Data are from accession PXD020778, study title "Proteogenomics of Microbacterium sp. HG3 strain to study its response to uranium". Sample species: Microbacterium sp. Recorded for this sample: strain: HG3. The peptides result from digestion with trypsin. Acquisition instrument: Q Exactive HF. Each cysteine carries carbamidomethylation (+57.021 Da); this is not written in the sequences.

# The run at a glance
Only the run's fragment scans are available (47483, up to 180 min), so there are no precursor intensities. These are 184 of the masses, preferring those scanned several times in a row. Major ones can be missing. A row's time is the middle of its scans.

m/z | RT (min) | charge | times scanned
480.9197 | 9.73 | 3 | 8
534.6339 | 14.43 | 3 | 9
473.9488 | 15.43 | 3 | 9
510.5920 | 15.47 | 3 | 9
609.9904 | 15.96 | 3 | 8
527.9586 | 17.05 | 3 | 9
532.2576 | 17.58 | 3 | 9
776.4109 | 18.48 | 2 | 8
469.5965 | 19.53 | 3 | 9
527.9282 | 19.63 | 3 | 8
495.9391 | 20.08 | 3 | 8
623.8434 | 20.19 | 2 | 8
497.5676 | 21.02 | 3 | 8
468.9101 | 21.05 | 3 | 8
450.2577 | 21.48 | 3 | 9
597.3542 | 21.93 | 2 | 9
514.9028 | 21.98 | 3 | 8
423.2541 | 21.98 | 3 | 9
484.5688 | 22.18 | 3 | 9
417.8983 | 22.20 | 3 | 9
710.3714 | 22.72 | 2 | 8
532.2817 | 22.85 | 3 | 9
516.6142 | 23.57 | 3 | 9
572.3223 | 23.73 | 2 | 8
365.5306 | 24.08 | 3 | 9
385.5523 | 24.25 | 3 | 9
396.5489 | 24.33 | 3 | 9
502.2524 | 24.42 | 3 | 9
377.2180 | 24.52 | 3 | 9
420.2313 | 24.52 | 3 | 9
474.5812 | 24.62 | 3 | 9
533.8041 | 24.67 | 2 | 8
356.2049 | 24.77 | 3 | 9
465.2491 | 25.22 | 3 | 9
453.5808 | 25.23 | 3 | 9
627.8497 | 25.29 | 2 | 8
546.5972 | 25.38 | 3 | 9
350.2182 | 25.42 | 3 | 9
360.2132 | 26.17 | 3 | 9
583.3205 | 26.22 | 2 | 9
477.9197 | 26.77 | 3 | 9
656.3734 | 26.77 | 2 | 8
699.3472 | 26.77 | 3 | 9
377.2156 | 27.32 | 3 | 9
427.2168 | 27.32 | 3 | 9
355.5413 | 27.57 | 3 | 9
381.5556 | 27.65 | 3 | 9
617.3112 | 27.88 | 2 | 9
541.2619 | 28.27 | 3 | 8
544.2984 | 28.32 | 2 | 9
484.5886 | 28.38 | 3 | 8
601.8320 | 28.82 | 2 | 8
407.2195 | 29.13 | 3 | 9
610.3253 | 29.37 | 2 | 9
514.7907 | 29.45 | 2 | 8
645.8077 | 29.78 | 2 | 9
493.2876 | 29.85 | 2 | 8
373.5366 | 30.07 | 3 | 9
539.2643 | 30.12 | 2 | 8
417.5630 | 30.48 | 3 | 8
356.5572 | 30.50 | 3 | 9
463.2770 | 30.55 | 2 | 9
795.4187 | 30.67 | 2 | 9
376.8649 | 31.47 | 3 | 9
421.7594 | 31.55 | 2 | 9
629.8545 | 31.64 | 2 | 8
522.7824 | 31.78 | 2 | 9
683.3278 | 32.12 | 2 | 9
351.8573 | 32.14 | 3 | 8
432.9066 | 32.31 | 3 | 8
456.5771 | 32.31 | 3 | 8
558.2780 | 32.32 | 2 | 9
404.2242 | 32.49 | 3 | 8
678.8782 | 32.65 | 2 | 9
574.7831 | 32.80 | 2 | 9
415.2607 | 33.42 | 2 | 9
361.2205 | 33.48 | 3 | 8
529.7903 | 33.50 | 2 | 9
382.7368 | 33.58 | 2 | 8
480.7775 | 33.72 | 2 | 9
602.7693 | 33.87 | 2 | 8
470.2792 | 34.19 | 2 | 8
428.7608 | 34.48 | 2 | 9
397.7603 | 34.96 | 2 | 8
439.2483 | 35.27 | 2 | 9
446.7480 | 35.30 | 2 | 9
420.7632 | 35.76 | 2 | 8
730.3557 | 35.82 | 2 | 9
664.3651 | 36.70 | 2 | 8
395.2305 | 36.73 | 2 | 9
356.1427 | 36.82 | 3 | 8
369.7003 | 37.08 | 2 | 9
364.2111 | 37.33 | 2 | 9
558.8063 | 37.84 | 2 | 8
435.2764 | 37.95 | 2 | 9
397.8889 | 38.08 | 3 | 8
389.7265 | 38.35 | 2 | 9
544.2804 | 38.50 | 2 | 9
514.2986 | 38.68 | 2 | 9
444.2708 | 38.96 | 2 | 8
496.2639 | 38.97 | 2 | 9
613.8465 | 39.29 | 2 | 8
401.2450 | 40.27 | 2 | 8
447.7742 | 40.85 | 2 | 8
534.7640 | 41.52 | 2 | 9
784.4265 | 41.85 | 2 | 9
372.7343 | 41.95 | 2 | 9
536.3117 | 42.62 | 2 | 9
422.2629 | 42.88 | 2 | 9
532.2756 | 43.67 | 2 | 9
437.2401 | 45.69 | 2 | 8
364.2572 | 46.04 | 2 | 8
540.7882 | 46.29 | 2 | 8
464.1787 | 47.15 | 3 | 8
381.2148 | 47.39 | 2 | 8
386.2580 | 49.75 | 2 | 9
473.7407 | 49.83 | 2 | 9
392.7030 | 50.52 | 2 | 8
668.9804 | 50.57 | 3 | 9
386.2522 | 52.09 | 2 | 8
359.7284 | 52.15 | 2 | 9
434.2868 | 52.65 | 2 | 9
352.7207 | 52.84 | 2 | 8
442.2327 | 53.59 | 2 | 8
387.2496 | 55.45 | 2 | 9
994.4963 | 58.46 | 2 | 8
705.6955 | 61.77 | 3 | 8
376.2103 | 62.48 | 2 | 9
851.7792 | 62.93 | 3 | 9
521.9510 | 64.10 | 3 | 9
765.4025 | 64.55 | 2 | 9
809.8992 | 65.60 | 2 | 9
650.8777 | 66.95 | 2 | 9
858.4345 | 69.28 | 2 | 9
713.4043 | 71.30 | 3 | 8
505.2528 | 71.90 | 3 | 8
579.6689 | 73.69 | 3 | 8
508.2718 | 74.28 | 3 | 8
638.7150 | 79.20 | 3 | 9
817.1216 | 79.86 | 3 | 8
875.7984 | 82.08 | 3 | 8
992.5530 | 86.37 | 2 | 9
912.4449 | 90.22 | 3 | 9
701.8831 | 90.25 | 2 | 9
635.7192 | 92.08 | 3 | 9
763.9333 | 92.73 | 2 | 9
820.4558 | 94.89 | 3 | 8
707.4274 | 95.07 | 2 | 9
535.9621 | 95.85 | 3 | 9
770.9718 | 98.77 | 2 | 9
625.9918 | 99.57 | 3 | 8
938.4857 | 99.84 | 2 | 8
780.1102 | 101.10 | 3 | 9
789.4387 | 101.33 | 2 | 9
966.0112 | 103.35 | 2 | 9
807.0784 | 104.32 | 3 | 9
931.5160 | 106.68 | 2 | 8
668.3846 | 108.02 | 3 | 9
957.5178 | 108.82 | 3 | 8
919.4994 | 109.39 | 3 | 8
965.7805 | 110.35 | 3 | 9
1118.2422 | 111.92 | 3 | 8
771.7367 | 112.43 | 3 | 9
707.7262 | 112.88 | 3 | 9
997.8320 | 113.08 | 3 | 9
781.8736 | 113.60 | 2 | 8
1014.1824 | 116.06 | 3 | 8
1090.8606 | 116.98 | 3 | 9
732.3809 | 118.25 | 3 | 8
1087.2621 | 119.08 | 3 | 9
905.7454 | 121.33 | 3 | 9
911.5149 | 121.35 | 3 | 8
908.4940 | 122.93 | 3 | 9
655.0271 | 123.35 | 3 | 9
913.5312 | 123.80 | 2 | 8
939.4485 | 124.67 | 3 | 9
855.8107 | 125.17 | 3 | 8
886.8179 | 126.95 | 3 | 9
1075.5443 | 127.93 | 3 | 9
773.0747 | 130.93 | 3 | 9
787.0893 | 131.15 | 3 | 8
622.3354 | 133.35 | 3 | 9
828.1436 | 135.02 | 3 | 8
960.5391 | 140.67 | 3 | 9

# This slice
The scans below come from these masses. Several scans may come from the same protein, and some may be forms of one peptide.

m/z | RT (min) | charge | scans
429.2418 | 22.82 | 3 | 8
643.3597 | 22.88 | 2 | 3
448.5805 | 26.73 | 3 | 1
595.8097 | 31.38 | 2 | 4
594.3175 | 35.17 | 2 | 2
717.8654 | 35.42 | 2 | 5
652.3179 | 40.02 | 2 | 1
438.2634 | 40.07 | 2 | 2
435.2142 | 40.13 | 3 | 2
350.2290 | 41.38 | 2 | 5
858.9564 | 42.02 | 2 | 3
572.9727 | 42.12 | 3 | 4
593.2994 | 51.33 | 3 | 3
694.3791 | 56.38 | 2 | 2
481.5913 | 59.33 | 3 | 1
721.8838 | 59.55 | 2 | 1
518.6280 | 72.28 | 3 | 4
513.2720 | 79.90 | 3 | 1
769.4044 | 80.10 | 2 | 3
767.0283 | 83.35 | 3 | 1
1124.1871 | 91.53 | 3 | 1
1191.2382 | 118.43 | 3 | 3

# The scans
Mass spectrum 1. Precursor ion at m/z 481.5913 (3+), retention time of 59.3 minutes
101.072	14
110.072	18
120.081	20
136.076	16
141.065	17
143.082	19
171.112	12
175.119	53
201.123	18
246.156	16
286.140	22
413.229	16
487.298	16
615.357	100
Leading candidate: ADVAAATDLGAQLAR
Probability: 90%
From: Uncharacterized protein (MLI01_19970, A0A4Y4B8R6, Microbacterium maritypicum)
Fragment annotation: 175.119 [y1], 246.156 [y2], 487.298 [y4], 615.357 [y6], 286.140 [b3], 413.229 [y8-H2O++], 143.082 [int(AA)], 171.112 [int(VA)], 101.072 [Q immonium]

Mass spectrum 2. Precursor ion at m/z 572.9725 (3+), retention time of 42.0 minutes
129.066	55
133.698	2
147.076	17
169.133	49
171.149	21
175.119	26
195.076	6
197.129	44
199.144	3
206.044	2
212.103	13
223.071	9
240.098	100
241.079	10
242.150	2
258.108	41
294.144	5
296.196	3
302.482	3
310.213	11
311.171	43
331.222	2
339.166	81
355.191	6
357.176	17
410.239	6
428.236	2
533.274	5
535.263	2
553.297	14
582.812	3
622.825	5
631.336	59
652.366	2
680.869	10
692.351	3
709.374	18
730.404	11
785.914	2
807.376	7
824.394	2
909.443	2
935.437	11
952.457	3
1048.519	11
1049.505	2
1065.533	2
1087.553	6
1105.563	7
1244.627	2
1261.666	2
Leading candidate: EQVVPVIQDTYNRR
Probability: 75%
Next best: EQVVPVLQDTYNRR (25%)
These differ only by I and L, which have the same mass.
From: DNA helicase (NMQ05_00105, A0ACD4B6D4, Microbacterium maritypicum)
Fragment annotation (best match): 175.119 [y1], 331.222 [y2], 709.374 [y5], 355.191 [y5++], 824.394 [y6], 952.457 [y7], 1065.533 [y8], 533.274 [y8++], 582.812 [y9++], 1261.666 [y10], 631.336 [y10++], 680.869 [y11++], 730.404 [y12++], 258.108 [b2], 357.176 [b3], 553.297 [b5], 652.366 [b6], 428.236 [y3-NH3], 692.351 [y5-NH3], 807.376 [y6-NH3], 935.437 [y7-NH3], 1048.519 [y8-NH3], 1244.627 [y10-NH3], 622.825 [y10-NH3++], 785.914 [y13-NH3++], 240.098 [b2-H2O], 241.079 [b2-NH3], 339.166 [b3-H2O], 169.133 [int(VP-CO)], 171.149 [int(VV-CO)], 197.129 [int(VP)], 199.144 [int(VV)], 242.150 [int(IQ)], 296.196 [int(VVP)], 310.213 [int(PVI)], 535.263 [int(TYNR)]

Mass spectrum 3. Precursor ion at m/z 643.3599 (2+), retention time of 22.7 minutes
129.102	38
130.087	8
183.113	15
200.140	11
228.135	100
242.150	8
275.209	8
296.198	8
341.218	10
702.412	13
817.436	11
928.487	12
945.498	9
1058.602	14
Leading candidate: LNLQDQADLKK
Probability: 99%
From: DsbA family protein (NMQ05_14485, A0ACD4B497, Microbacterium maritypicum)
Fragment annotation: 275.209 [y2], 702.412 [y6], 817.436 [y7], 945.498 [y8], 1058.602 [y9], 228.135 [b2], 341.218 [b3], 129.102 [y1-H2O], 130.087 [y1-NH3], 928.487 [y8-NH3], 200.140 [a2], 242.150 [int(LQ)]

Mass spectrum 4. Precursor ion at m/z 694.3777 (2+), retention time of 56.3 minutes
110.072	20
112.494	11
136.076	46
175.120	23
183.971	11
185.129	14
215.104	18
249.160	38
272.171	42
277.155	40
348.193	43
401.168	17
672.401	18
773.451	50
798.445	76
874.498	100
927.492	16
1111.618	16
Leading candidate: VDADLTTSTVLPR
Probability: 99%
Fragment annotation: 175.120 [y1], 272.171 [y2], 672.401 [y6], 773.451 [y7], 874.498 [y8], 215.104 [b2], 401.168 [b4]

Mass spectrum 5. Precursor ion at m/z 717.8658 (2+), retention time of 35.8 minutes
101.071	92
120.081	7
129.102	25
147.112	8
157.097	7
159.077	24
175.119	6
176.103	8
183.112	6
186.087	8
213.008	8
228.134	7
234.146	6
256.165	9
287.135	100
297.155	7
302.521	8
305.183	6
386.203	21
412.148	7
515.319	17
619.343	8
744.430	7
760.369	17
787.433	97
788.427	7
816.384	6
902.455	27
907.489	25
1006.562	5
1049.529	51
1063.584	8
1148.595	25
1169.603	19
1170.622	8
Leading candidate: TGQVFDPATGQVSK
Probability: 99%
Fragment annotation: 147.112 [y1], 234.146 [y2], 619.343 [y6], 787.433 [y8], 902.455 [y9], 1049.529 [y10], 1148.595 [y11], 159.077 [b2], 287.135 [b3], 386.203 [b4], 816.384 [b8], 129.102 [y1-H2O], 186.087 [int(GQ)], 228.134 [int(QV)], 101.071 [Q immonium], 120.081 [F immonium]
Probably co-isolated: QDGAGVYAGTPIGTK (2+, m/z 717.87): 305.183 [y3], 515.319 [y5], 744.430 [y8], 907.489 [y9], 1006.562 [y10], 1063.584 [y11]

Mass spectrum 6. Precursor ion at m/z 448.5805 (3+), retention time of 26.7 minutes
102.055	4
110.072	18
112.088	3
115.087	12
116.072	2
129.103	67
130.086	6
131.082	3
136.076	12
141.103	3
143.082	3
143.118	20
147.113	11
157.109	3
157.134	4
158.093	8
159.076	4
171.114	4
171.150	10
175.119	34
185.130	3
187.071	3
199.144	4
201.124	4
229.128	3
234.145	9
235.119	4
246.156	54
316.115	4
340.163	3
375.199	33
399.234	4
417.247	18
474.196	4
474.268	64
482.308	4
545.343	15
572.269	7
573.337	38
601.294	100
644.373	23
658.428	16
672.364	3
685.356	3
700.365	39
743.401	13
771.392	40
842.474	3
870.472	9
Leading candidate: RLESDVAVVEAR
Probability: 99%
From: Uncharacterized protein (MLI01_19970, A0A4Y4B8R6, Microbacterium maritypicum)
Fragment annotation: 175.119 [y1], 246.156 [y2], 375.199 [y3], 474.268 [y4], 573.337 [y5], 644.373 [y6], 399.234 [b3], 601.294 [b5], 700.365 [b6], 870.472 [b8], 157.109 [y1-H2O], 158.093 [y1-NH3], 229.128 [y2-NH3], 842.474 [a8], 672.364 [parent++], 143.118 [int(VA-CO)], 171.114 [int(VA)], 171.150 [int(VV-CO)], 199.144 [int(VV)], 102.055 [E immonium], 112.088 [R-NH3 immonium]
Probably co-isolated: KGADEAILKLER (3+, m/z 448.26): 417.247 [y3], 545.343 [y4], 572.269 [b6], 658.428 [y5], 685.356 [b7]

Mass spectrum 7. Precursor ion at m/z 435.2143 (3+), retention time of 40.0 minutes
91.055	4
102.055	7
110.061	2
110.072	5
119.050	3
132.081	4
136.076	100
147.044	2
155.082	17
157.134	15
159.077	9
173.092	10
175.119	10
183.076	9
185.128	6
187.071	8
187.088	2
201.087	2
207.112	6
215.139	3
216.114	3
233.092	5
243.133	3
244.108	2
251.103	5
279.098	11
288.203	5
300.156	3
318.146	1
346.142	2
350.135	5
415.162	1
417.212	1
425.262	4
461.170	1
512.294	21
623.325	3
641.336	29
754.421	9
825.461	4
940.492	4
Leading candidate: EAYDALESHLR
Probability: 99%
Fragment annotation: 175.119 [y1], 288.203 [y2], 425.262 [y3], 512.294 [y4], 641.336 [y5], 754.421 [y6], 825.461 [y7], 940.492 [y8], 201.087 [b2], 623.325 [y5-H2O], 183.076 [b2-H2O], 346.142 [b3-H2O], 461.170 [b4-H2O], 102.055 [a1], 173.092 [a2], 157.134 [int(AL-CO)], 159.077 [int(DA-CO)], 185.128 [int(AL)], 187.071 [int(DA)], 215.139 [int(LE-CO)], 243.133 [int(LE)], 251.103 [int(YD-CO)], 279.098 [int(YD)], 300.156 [int(DAL)], 350.135 [int(AYD)], 110.072 [H immonium], 136.076 [Y immonium]

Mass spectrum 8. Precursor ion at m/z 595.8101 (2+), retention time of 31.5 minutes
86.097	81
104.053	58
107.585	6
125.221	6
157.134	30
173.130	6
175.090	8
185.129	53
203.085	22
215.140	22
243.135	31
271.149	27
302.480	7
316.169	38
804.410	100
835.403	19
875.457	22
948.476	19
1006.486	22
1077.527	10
Leading candidate: LAMAPGSSSLEK
Probability: 90%
From: SDR family NAD(P)-dependent oxidoreductase (F6W70_11060, A0AAD3X088, Microbacterium maritypicum)
Fragment annotation: 804.410 [y8], 875.457 [y9], 1006.486 [y10], 1077.527 [y11], 185.129 [b2], 316.169 [b3], 157.134 [a2], 175.090 [int(AM-CO)], 203.085 [int(AM)], 215.140 [int(LE-CO)], 243.135 [int(LE)], 86.097 [L/I immonium], 104.053 [M immonium]

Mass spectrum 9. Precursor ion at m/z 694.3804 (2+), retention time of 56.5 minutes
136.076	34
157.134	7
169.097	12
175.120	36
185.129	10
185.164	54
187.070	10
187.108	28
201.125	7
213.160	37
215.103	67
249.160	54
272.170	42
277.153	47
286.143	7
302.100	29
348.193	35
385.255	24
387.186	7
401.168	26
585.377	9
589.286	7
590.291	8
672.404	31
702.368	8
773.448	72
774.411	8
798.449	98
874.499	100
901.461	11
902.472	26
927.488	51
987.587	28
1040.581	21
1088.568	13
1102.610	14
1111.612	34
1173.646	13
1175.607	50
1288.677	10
The same precursor as scan 4 and at about the same time. Recurring here: that scan's b2, b4, y1, y2, y6, y7 and y8.
Leading candidate: VDADLTTSTVLPR
Probability: 90%
Fragment annotation: 175.120 [y1], 272.170 [y2], 385.255 [y3], 585.377 [y5], 672.404 [y6], 773.448 [y7], 874.499 [y8], 987.587 [y9], 1102.610 [y10], 1173.646 [y11], 1288.677 [y12], 215.103 [b2], 286.143 [b3], 401.168 [b4], 187.108 [a2], 185.164 [int(VL-CO)], 187.070 [int(DA)], 201.125 [int(TV)], 213.160 [int(VL)], 302.100 [int(DAD)]

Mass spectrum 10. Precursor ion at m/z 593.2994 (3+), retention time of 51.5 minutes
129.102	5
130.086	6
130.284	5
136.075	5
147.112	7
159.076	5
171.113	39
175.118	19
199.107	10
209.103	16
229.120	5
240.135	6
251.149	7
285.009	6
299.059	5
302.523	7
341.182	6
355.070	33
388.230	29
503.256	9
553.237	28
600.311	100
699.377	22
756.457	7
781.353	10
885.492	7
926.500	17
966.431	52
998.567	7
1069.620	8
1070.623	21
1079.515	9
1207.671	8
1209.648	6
Leading candidate: HADGTAIDAGGLVPDVNR
Probability: 99%
From: SDR family NAD(P)-dependent oxidoreductase (F6W70_11060, A0AAD3X088, Microbacterium maritypicum)
Fragment annotation: 175.118 [y1], 388.230 [y3], 503.256 [y4], 600.311 [y5], 699.377 [y6], 926.500 [y9], 209.103 [b2], 553.237 [b6], 781.353 [b8], 966.431 [b11], 1079.515 [b12], 341.182 [y6-H2O++], 159.076 [int(GT)], 171.113 [int(GL)], 229.120 [int(ID)]

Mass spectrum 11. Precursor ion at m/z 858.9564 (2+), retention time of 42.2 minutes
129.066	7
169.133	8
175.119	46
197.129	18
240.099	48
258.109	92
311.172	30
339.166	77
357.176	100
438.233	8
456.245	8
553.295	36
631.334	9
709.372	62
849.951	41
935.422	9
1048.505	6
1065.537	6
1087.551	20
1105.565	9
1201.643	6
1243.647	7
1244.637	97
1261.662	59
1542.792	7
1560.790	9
Leading candidate: EQVVPVIQDTYNRR
Probability: 75%
Next best: EQVVPVLQDTYNRR (25%)
These differ only by I and L, which have the same mass.
From: DNA helicase (NMQ05_00105, A0ACD4B6D4, Microbacterium maritypicum)
Fragment annotation (best match): 175.119 [y1], 709.372 [y5], 1065.537 [y8], 1261.662 [y10], 631.334 [y10++], 258.109 [b2], 357.176 [b3], 456.245 [b4], 553.295 [b5], 1542.792 [b13], 935.422 [y7-NH3], 1048.505 [y8-NH3], 1243.647 [y10-H2O], 1244.637 [y10-NH3], 240.099 [b2-H2O], 339.166 [b3-H2O], 438.233 [b4-H2O], 849.951 [parent-H2O++], 169.133 [int(VP-CO)], 197.129 [int(VP)]

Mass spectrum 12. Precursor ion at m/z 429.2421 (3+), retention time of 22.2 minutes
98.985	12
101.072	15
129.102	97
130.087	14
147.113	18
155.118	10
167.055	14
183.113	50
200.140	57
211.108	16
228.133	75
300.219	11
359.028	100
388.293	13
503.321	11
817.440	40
Leading candidate: LNLQDQADLKK
Probability: 99%
From: DsbA family protein (NMQ05_14485, A0ACD4B497, Microbacterium maritypicum)
Fragment annotation: 147.113 [y1], 388.293 [y3], 503.321 [y4], 817.440 [y7], 228.133 [b2], 129.102 [y1-H2O], 130.087 [y1-NH3], 211.108 [b2-NH3], 200.140 [a2], 101.072 [Q immonium]

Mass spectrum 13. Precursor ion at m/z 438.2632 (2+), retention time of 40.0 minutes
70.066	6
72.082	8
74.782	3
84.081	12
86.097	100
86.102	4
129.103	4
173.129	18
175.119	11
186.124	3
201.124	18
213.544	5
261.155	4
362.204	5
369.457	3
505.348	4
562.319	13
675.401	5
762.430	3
Leading candidate: LSISLTNK
Probability: 99%
From: DUF4232 domain-containing protein (MLI01_29390, A0A4Y4BCJ1, Microbacterium maritypicum)
Fragment annotation: 261.155 [y2], 362.204 [y3], 562.319 [y5], 675.401 [y6], 762.430 [y7], 201.124 [b2], 129.103 [y1-H2O], 173.129 [a2], 84.081 [K-NH3 immonium], 86.097 [L/I immonium]

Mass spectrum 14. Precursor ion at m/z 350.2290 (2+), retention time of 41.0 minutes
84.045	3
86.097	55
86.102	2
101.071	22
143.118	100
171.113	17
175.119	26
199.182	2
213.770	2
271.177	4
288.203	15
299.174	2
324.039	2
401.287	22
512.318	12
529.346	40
Leading candidate: AVGALLR
Probability: 75%
Next best: AVGAILR (20%)
These differ only by I and L, which have the same mass.
From: Helix-turn-helix domain-containing protein (NMQ05_12275, A0ACD4B2X5, Microbacterium maritypicum)
Fragment annotation (best match): 175.119 [y1], 288.203 [y2], 401.287 [y3], 529.346 [y5], 171.113 [b2], 299.174 [b4], 271.177 [y2-NH3], 512.318 [y5-NH3], 143.118 [a2], 86.097 [L/I immonium]

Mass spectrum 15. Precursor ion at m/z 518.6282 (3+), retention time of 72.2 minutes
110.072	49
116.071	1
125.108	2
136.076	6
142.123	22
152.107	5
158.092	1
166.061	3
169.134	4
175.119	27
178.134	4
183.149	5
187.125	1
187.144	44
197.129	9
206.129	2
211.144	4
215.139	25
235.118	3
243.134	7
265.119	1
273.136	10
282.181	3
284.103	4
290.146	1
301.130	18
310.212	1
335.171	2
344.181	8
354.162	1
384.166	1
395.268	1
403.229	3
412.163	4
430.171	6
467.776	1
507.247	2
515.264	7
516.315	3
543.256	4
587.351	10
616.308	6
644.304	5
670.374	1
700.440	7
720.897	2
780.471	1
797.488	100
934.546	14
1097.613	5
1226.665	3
Leading candidate: ITLEYHPIAILDR
Probability: 99%
From: DsbA family protein (NMQ05_14485, A0ACD4B497, Microbacterium maritypicum)
Fragment annotation: 175.119 [y1], 290.146 [y2], 403.229 [y3], 516.315 [y4], 587.351 [y5], 700.440 [y6], 797.488 [y7], 934.546 [y8], 467.776 [y8++], 1097.613 [y9], 1226.665 [y10], 670.374 [y11++], 720.897 [y12++], 215.139 [b2], 158.092 [y1-NH3], 197.129 [b2-H2O], 310.212 [b3-H2O], 187.144 [a2], 183.149 [int(PI-CO)], 211.144 [int(PI)], 235.118 [int(HP)], 243.134 [int(LE)], 273.136 [int(YH-CO)], 282.181 [int(PIA)], 301.130 [int(YH)], 344.181 [int(TLE)], 395.268 [int(PIAI)], 412.163 [int(EYH-H2O)], 430.171 [int(EYH)], 507.247 [int(TLEY)], 543.256 [int(LEYH)], 110.072 [H immonium], 136.076 [Y immonium]

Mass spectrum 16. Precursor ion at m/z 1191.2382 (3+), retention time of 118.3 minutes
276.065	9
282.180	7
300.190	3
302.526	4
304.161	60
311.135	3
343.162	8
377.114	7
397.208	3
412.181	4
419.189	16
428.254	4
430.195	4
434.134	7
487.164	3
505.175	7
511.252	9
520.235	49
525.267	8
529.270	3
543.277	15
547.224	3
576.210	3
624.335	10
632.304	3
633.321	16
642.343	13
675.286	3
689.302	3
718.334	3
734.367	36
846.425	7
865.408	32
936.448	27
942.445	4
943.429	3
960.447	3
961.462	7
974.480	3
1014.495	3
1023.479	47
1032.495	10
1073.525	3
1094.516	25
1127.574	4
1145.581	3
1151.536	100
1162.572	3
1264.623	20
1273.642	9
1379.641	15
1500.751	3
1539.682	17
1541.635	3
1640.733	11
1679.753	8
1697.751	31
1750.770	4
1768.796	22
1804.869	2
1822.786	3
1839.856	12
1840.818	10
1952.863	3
Leading candidate: LSVQDVGFDALQSGTTLAAGTCDIGASAMTITDER
Probability: 99%
From: Basic amino acid ABC transporter substrate-binding protein (F6W70_13265, A0AAD3X2S9, Microbacterium maritypicum)
Fragment annotation: 304.161 [y2], 419.189 [y3], 520.235 [y4], 633.321 [y5], 734.367 [y6], 865.408 [y7], 936.448 [y8], 1023.479 [y9], 1094.516 [y10], 1151.536 [y11], 1264.623 [y12], 1379.641 [y13], 1539.682 [y14], 1640.733 [y15], 1697.751 [y16], 1768.796 [y17], 300.190 [b3], 428.254 [b4], 543.277 [b5], 642.343 [b6], 846.425 [b8], 961.462 [b9], 1032.495 [b10], 1145.581 [b11], 1273.642 [b12], 1679.753 [y16-H2O], 1750.770 [y17-H2O], 1822.786 [y18-NH3], 282.180 [b3-H2O], 525.267 [b5-H2O], 624.335 [b6-H2O], 1014.495 [b10-H2O], 1127.574 [b11-H2O], 1500.751 [b15-H2O], 276.065 [int(CD)], 343.162 [int(VQD)], 377.114 [int(TCD)], 430.195 [int(SVQD)], 434.134 [int(GTCD)]

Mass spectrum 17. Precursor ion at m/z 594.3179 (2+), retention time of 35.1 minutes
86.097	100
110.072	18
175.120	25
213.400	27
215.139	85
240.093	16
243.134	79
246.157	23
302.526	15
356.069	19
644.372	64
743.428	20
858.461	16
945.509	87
Compared with scan 6, the neutral mass is about 156.10 Da lighter. The peaks in common include that scan's y1, y2 and y6. Moved by the same mass: that scan's b3 to 243.134 (b2 here).
Leading candidate: LESDVAVVEAR
Probability: 99%
From: Uncharacterized protein (MLI01_19970, A0A4Y4B8R6, Microbacterium maritypicum)
Fragment annotation: 175.120 [y1], 246.157 [y2], 644.372 [y6], 743.428 [y7], 858.461 [y8], 945.509 [y9], 243.134 [b2], 215.139 [a2], 86.097 [L/I immonium]

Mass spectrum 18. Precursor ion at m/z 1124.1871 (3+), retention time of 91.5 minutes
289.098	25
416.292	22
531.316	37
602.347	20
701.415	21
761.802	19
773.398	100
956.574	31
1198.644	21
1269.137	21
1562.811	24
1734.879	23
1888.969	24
Leading candidate: STDCQEN[+0.9840]PSSMIATLTAGTTVTSKDPVTWDR
Probability: 40%
Next best: STDCQENPSSMIATLTAGTTVTSKDPVTWDR with an M+1 precursor (10%); STDCQ[+0.9840]ENPSSMIATLTAGTTVTSKDPVTWDR (10%)
Either deamidation, or the instrument picked a heavier isotope.
From: DUF4232 domain-containing protein (MLI01_29390, A0A4Y4BCJ1, Microbacterium maritypicum), if the peptide is right
Fragment annotation (best match): 773.398 [y6], 1562.811 [y14], 1734.879 [y16]

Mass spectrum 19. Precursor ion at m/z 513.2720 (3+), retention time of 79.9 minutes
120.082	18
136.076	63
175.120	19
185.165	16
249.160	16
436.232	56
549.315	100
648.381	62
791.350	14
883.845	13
Leading candidate: YLAEAGADVVINFR
Probability: 90%
From: SDR family NAD(P)-dependent oxidoreductase (F6W70_08195, A0AAD4A0A2, Microbacterium maritypicum)
Fragment annotation: 175.120 [y1], 436.232 [y3], 549.315 [y4], 648.381 [y5], 791.350 [b8], 249.160 [a2], 120.082 [F immonium], 136.076 [Y immonium]

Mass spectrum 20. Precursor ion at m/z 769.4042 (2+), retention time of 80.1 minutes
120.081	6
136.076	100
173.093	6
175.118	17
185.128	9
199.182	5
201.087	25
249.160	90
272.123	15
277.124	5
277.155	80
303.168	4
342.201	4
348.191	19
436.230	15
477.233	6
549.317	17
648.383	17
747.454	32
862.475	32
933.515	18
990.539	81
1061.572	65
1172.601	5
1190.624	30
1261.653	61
Same neutral mass as scan 19, in a different charge state and at about the same time. Recurring here: that scan's y1, y3, y4 and y5.
Leading candidate: YLAEAGADVVINFR
Probability: 99%
From: SDR family NAD(P)-dependent oxidoreductase (F6W70_08195, A0AAD4A0A2, Microbacterium maritypicum)
Fragment annotation: 175.118 [y1], 436.230 [y3], 549.317 [y4], 648.383 [y5], 747.454 [y6], 862.475 [y7], 933.515 [y8], 990.539 [y9], 1061.572 [y10], 1190.624 [y11], 1261.653 [y12], 277.155 [b2], 348.191 [b3], 477.233 [b4], 1172.601 [y11-H2O], 249.160 [a2], 173.093 [int(AE-CO)], 185.128 [int(LA)], 201.087 [int(AE)], 272.123 [int(AEA)], 120.081 [F immonium], 136.076 [Y immonium]

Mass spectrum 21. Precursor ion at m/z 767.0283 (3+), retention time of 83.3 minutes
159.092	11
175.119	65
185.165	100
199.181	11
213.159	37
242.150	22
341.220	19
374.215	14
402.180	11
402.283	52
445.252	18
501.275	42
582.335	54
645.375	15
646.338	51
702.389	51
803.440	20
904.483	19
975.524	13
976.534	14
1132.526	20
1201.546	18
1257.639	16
Leading candidate: unidentified

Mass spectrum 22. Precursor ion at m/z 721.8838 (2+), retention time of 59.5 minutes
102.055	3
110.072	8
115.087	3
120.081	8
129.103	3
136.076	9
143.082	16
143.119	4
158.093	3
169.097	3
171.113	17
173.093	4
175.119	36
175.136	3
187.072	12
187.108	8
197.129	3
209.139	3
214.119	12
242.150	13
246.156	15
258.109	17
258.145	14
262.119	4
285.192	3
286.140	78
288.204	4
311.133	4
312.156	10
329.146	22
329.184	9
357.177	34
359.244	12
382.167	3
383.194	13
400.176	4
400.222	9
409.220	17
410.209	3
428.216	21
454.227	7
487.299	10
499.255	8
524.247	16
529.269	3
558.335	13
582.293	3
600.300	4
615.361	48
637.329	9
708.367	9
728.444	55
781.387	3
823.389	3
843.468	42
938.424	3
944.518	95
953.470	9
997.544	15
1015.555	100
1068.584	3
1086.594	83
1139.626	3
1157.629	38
The same neutral mass as scan 1, at another charge and at about the same time. Shared peaks include scan 1's b3, y1, y2, y4 and y6.
Leading candidate: ADVAAATDLGAQLAR
Probability: 99%
From: Uncharacterized protein (MLI01_19970, A0A4Y4B8R6, Microbacterium maritypicum)
Fragment annotation: 175.119 [y1], 246.156 [y2], 359.244 [y3], 487.299 [y4], 558.335 [y5], 615.361 [y6], 728.444 [y7], 843.468 [y8], 944.518 [y9], 1015.555 [y10], 1086.594 [y11], 1157.629 [y12], 187.072 [b2], 286.140 [b3], 357.177 [b4], 428.216 [b5], 499.255 [b6], 600.300 [b7], 158.093 [y1-NH3], 997.544 [y10-H2O], 1068.584 [y11-H2O], 1139.626 [y12-H2O], 410.209 [b5-H2O], 582.293 [b7-H2O], 258.145 [a3], 329.184 [a4], 400.222 [a5], 115.087 [int(AA-CO)], 143.082 [int(AA)], 143.119 [int(VA-CO)], 171.113 [int(VA)], 173.093 [int(AT)], 214.119 [int(AAA)], 242.150 [int(QL)]

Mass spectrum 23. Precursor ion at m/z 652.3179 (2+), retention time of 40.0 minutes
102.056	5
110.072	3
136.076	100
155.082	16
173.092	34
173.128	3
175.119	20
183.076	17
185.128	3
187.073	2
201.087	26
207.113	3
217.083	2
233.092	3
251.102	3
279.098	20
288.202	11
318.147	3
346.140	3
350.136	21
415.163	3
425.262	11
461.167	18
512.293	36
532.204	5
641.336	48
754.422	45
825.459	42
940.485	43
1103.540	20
Same neutral mass as scan 7, in a different charge state and at about the same time. The peaks in common include that scan's y1, y2, y3, y4, y5, y6, y7 and y8.
Leading candidate: EAYDALESHLR
Probability: 99%
Fragment annotation: 175.119 [y1], 288.202 [y2], 425.262 [y3], 512.293 [y4], 641.336 [y5], 754.422 [y6], 825.459 [y7], 940.485 [y8], 1103.540 [y9], 201.087 [b2], 183.076 [b2-H2O], 346.140 [b3-H2O], 461.167 [b4-H2O], 532.204 [b5-H2O], 102.056 [a1], 173.092 [a2], 185.128 [int(AL)], 187.073 [int(DA)], 217.083 [int(ES)], 251.102 [int(YD-CO)], 279.098 [int(YD)], 350.136 [int(AYD)], 110.072 [H immonium], 136.076 [Y immonium]

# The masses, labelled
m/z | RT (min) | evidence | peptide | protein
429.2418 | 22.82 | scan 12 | LNLQDQADLKK | DsbA family protein (A0ACD4B497)
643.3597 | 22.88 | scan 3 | LNLQDQADLKK | DsbA family protein (A0ACD4B497)
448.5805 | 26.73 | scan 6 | RLESDVAVVEAR | Uncharacterized protein (A0A4Y4B8R6)
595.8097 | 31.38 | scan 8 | LAMAPGSSSLEK | SDR family NAD(P)-dependent oxidoreductase (A0AAD3X088)
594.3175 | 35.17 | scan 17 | LESDVAVVEAR | Uncharacterized protein (A0A4Y4B8R6)
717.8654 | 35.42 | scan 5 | TGQVFDPATGQVSK | -
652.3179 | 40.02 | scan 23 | EAYDALESHLR | -
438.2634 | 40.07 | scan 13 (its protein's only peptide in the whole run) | LSISLTNK | DUF4232 domain-containing protein (A0A4Y4BCJ1) (rests on one peptide)
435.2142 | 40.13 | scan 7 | EAYDALESHLR | -
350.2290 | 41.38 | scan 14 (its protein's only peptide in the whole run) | AVGALLR (I or L uncertain) | Helix-turn-helix domain-containing protein (A0ACD4B2X5) (rests on one peptide)
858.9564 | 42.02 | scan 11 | EQVVPVIQDTYNRR (I or L uncertain) | DNA helicase (A0ACD4B6D4)
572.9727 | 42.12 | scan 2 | EQVVPVIQDTYNRR (I or L uncertain) | DNA helicase (A0ACD4B6D4)
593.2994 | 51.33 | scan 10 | HADGTAIDAGGLVPDVNR | SDR family NAD(P)-dependent oxidoreductase (A0AAD3X088)
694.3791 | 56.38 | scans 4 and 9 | VDADLTTSTVLPR | -
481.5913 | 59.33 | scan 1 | ADVAAATDLGAQLAR | Uncharacterized protein (A0A4Y4B8R6)
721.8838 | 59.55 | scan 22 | ADVAAATDLGAQLAR | Uncharacterized protein (A0A4Y4B8R6)
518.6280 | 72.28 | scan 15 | ITLEYHPIAILDR | DsbA family protein (A0ACD4B497)
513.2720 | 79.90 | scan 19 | YLAEAGADVVINFR | SDR family NAD(P)-dependent oxidoreductase (A0AAD4A0A2)
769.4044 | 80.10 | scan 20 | YLAEAGADVVINFR | SDR family NAD(P)-dependent oxidoreductase (A0AAD4A0A2)
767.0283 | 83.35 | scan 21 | no label | -
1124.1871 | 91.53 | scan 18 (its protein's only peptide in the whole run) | STDCQEN[+0.9840]PSSMIATLTAGTTVTSKDPVTWDR (only a guess) | DUF4232 domain-containing protein (A0A4Y4BCJ1), if the peptide is right (rests on one peptide)
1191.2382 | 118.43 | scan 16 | LSVQDVGFDALQSGTTLAAGTCDIGASAMTITDER | Basic amino acid ABC transporter substrate-binding protein (A0AAD3X2S9)

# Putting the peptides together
- Scans 1, 6, 17 and 22: 3 peptides of Uncharacterized protein (MLI01_19970, A0A4Y4B8R6, Microbacterium maritypicum). These scans cover residues 67-78 and 153-167 of its 244 residues.
- Scans 3, 12 and 15: 2 peptides of DsbA family protein (NMQ05_14485, A0ACD4B497, Microbacterium maritypicum). These scans cover residues 97-109 and 206-216 of its 222 residues.
- Scans 8 and 10: 2 peptides of SDR family NAD(P)-dependent oxidoreductase (F6W70_11060, A0AAD3X088, Microbacterium maritypicum). These scans cover residues 317-346 of its 506 residues.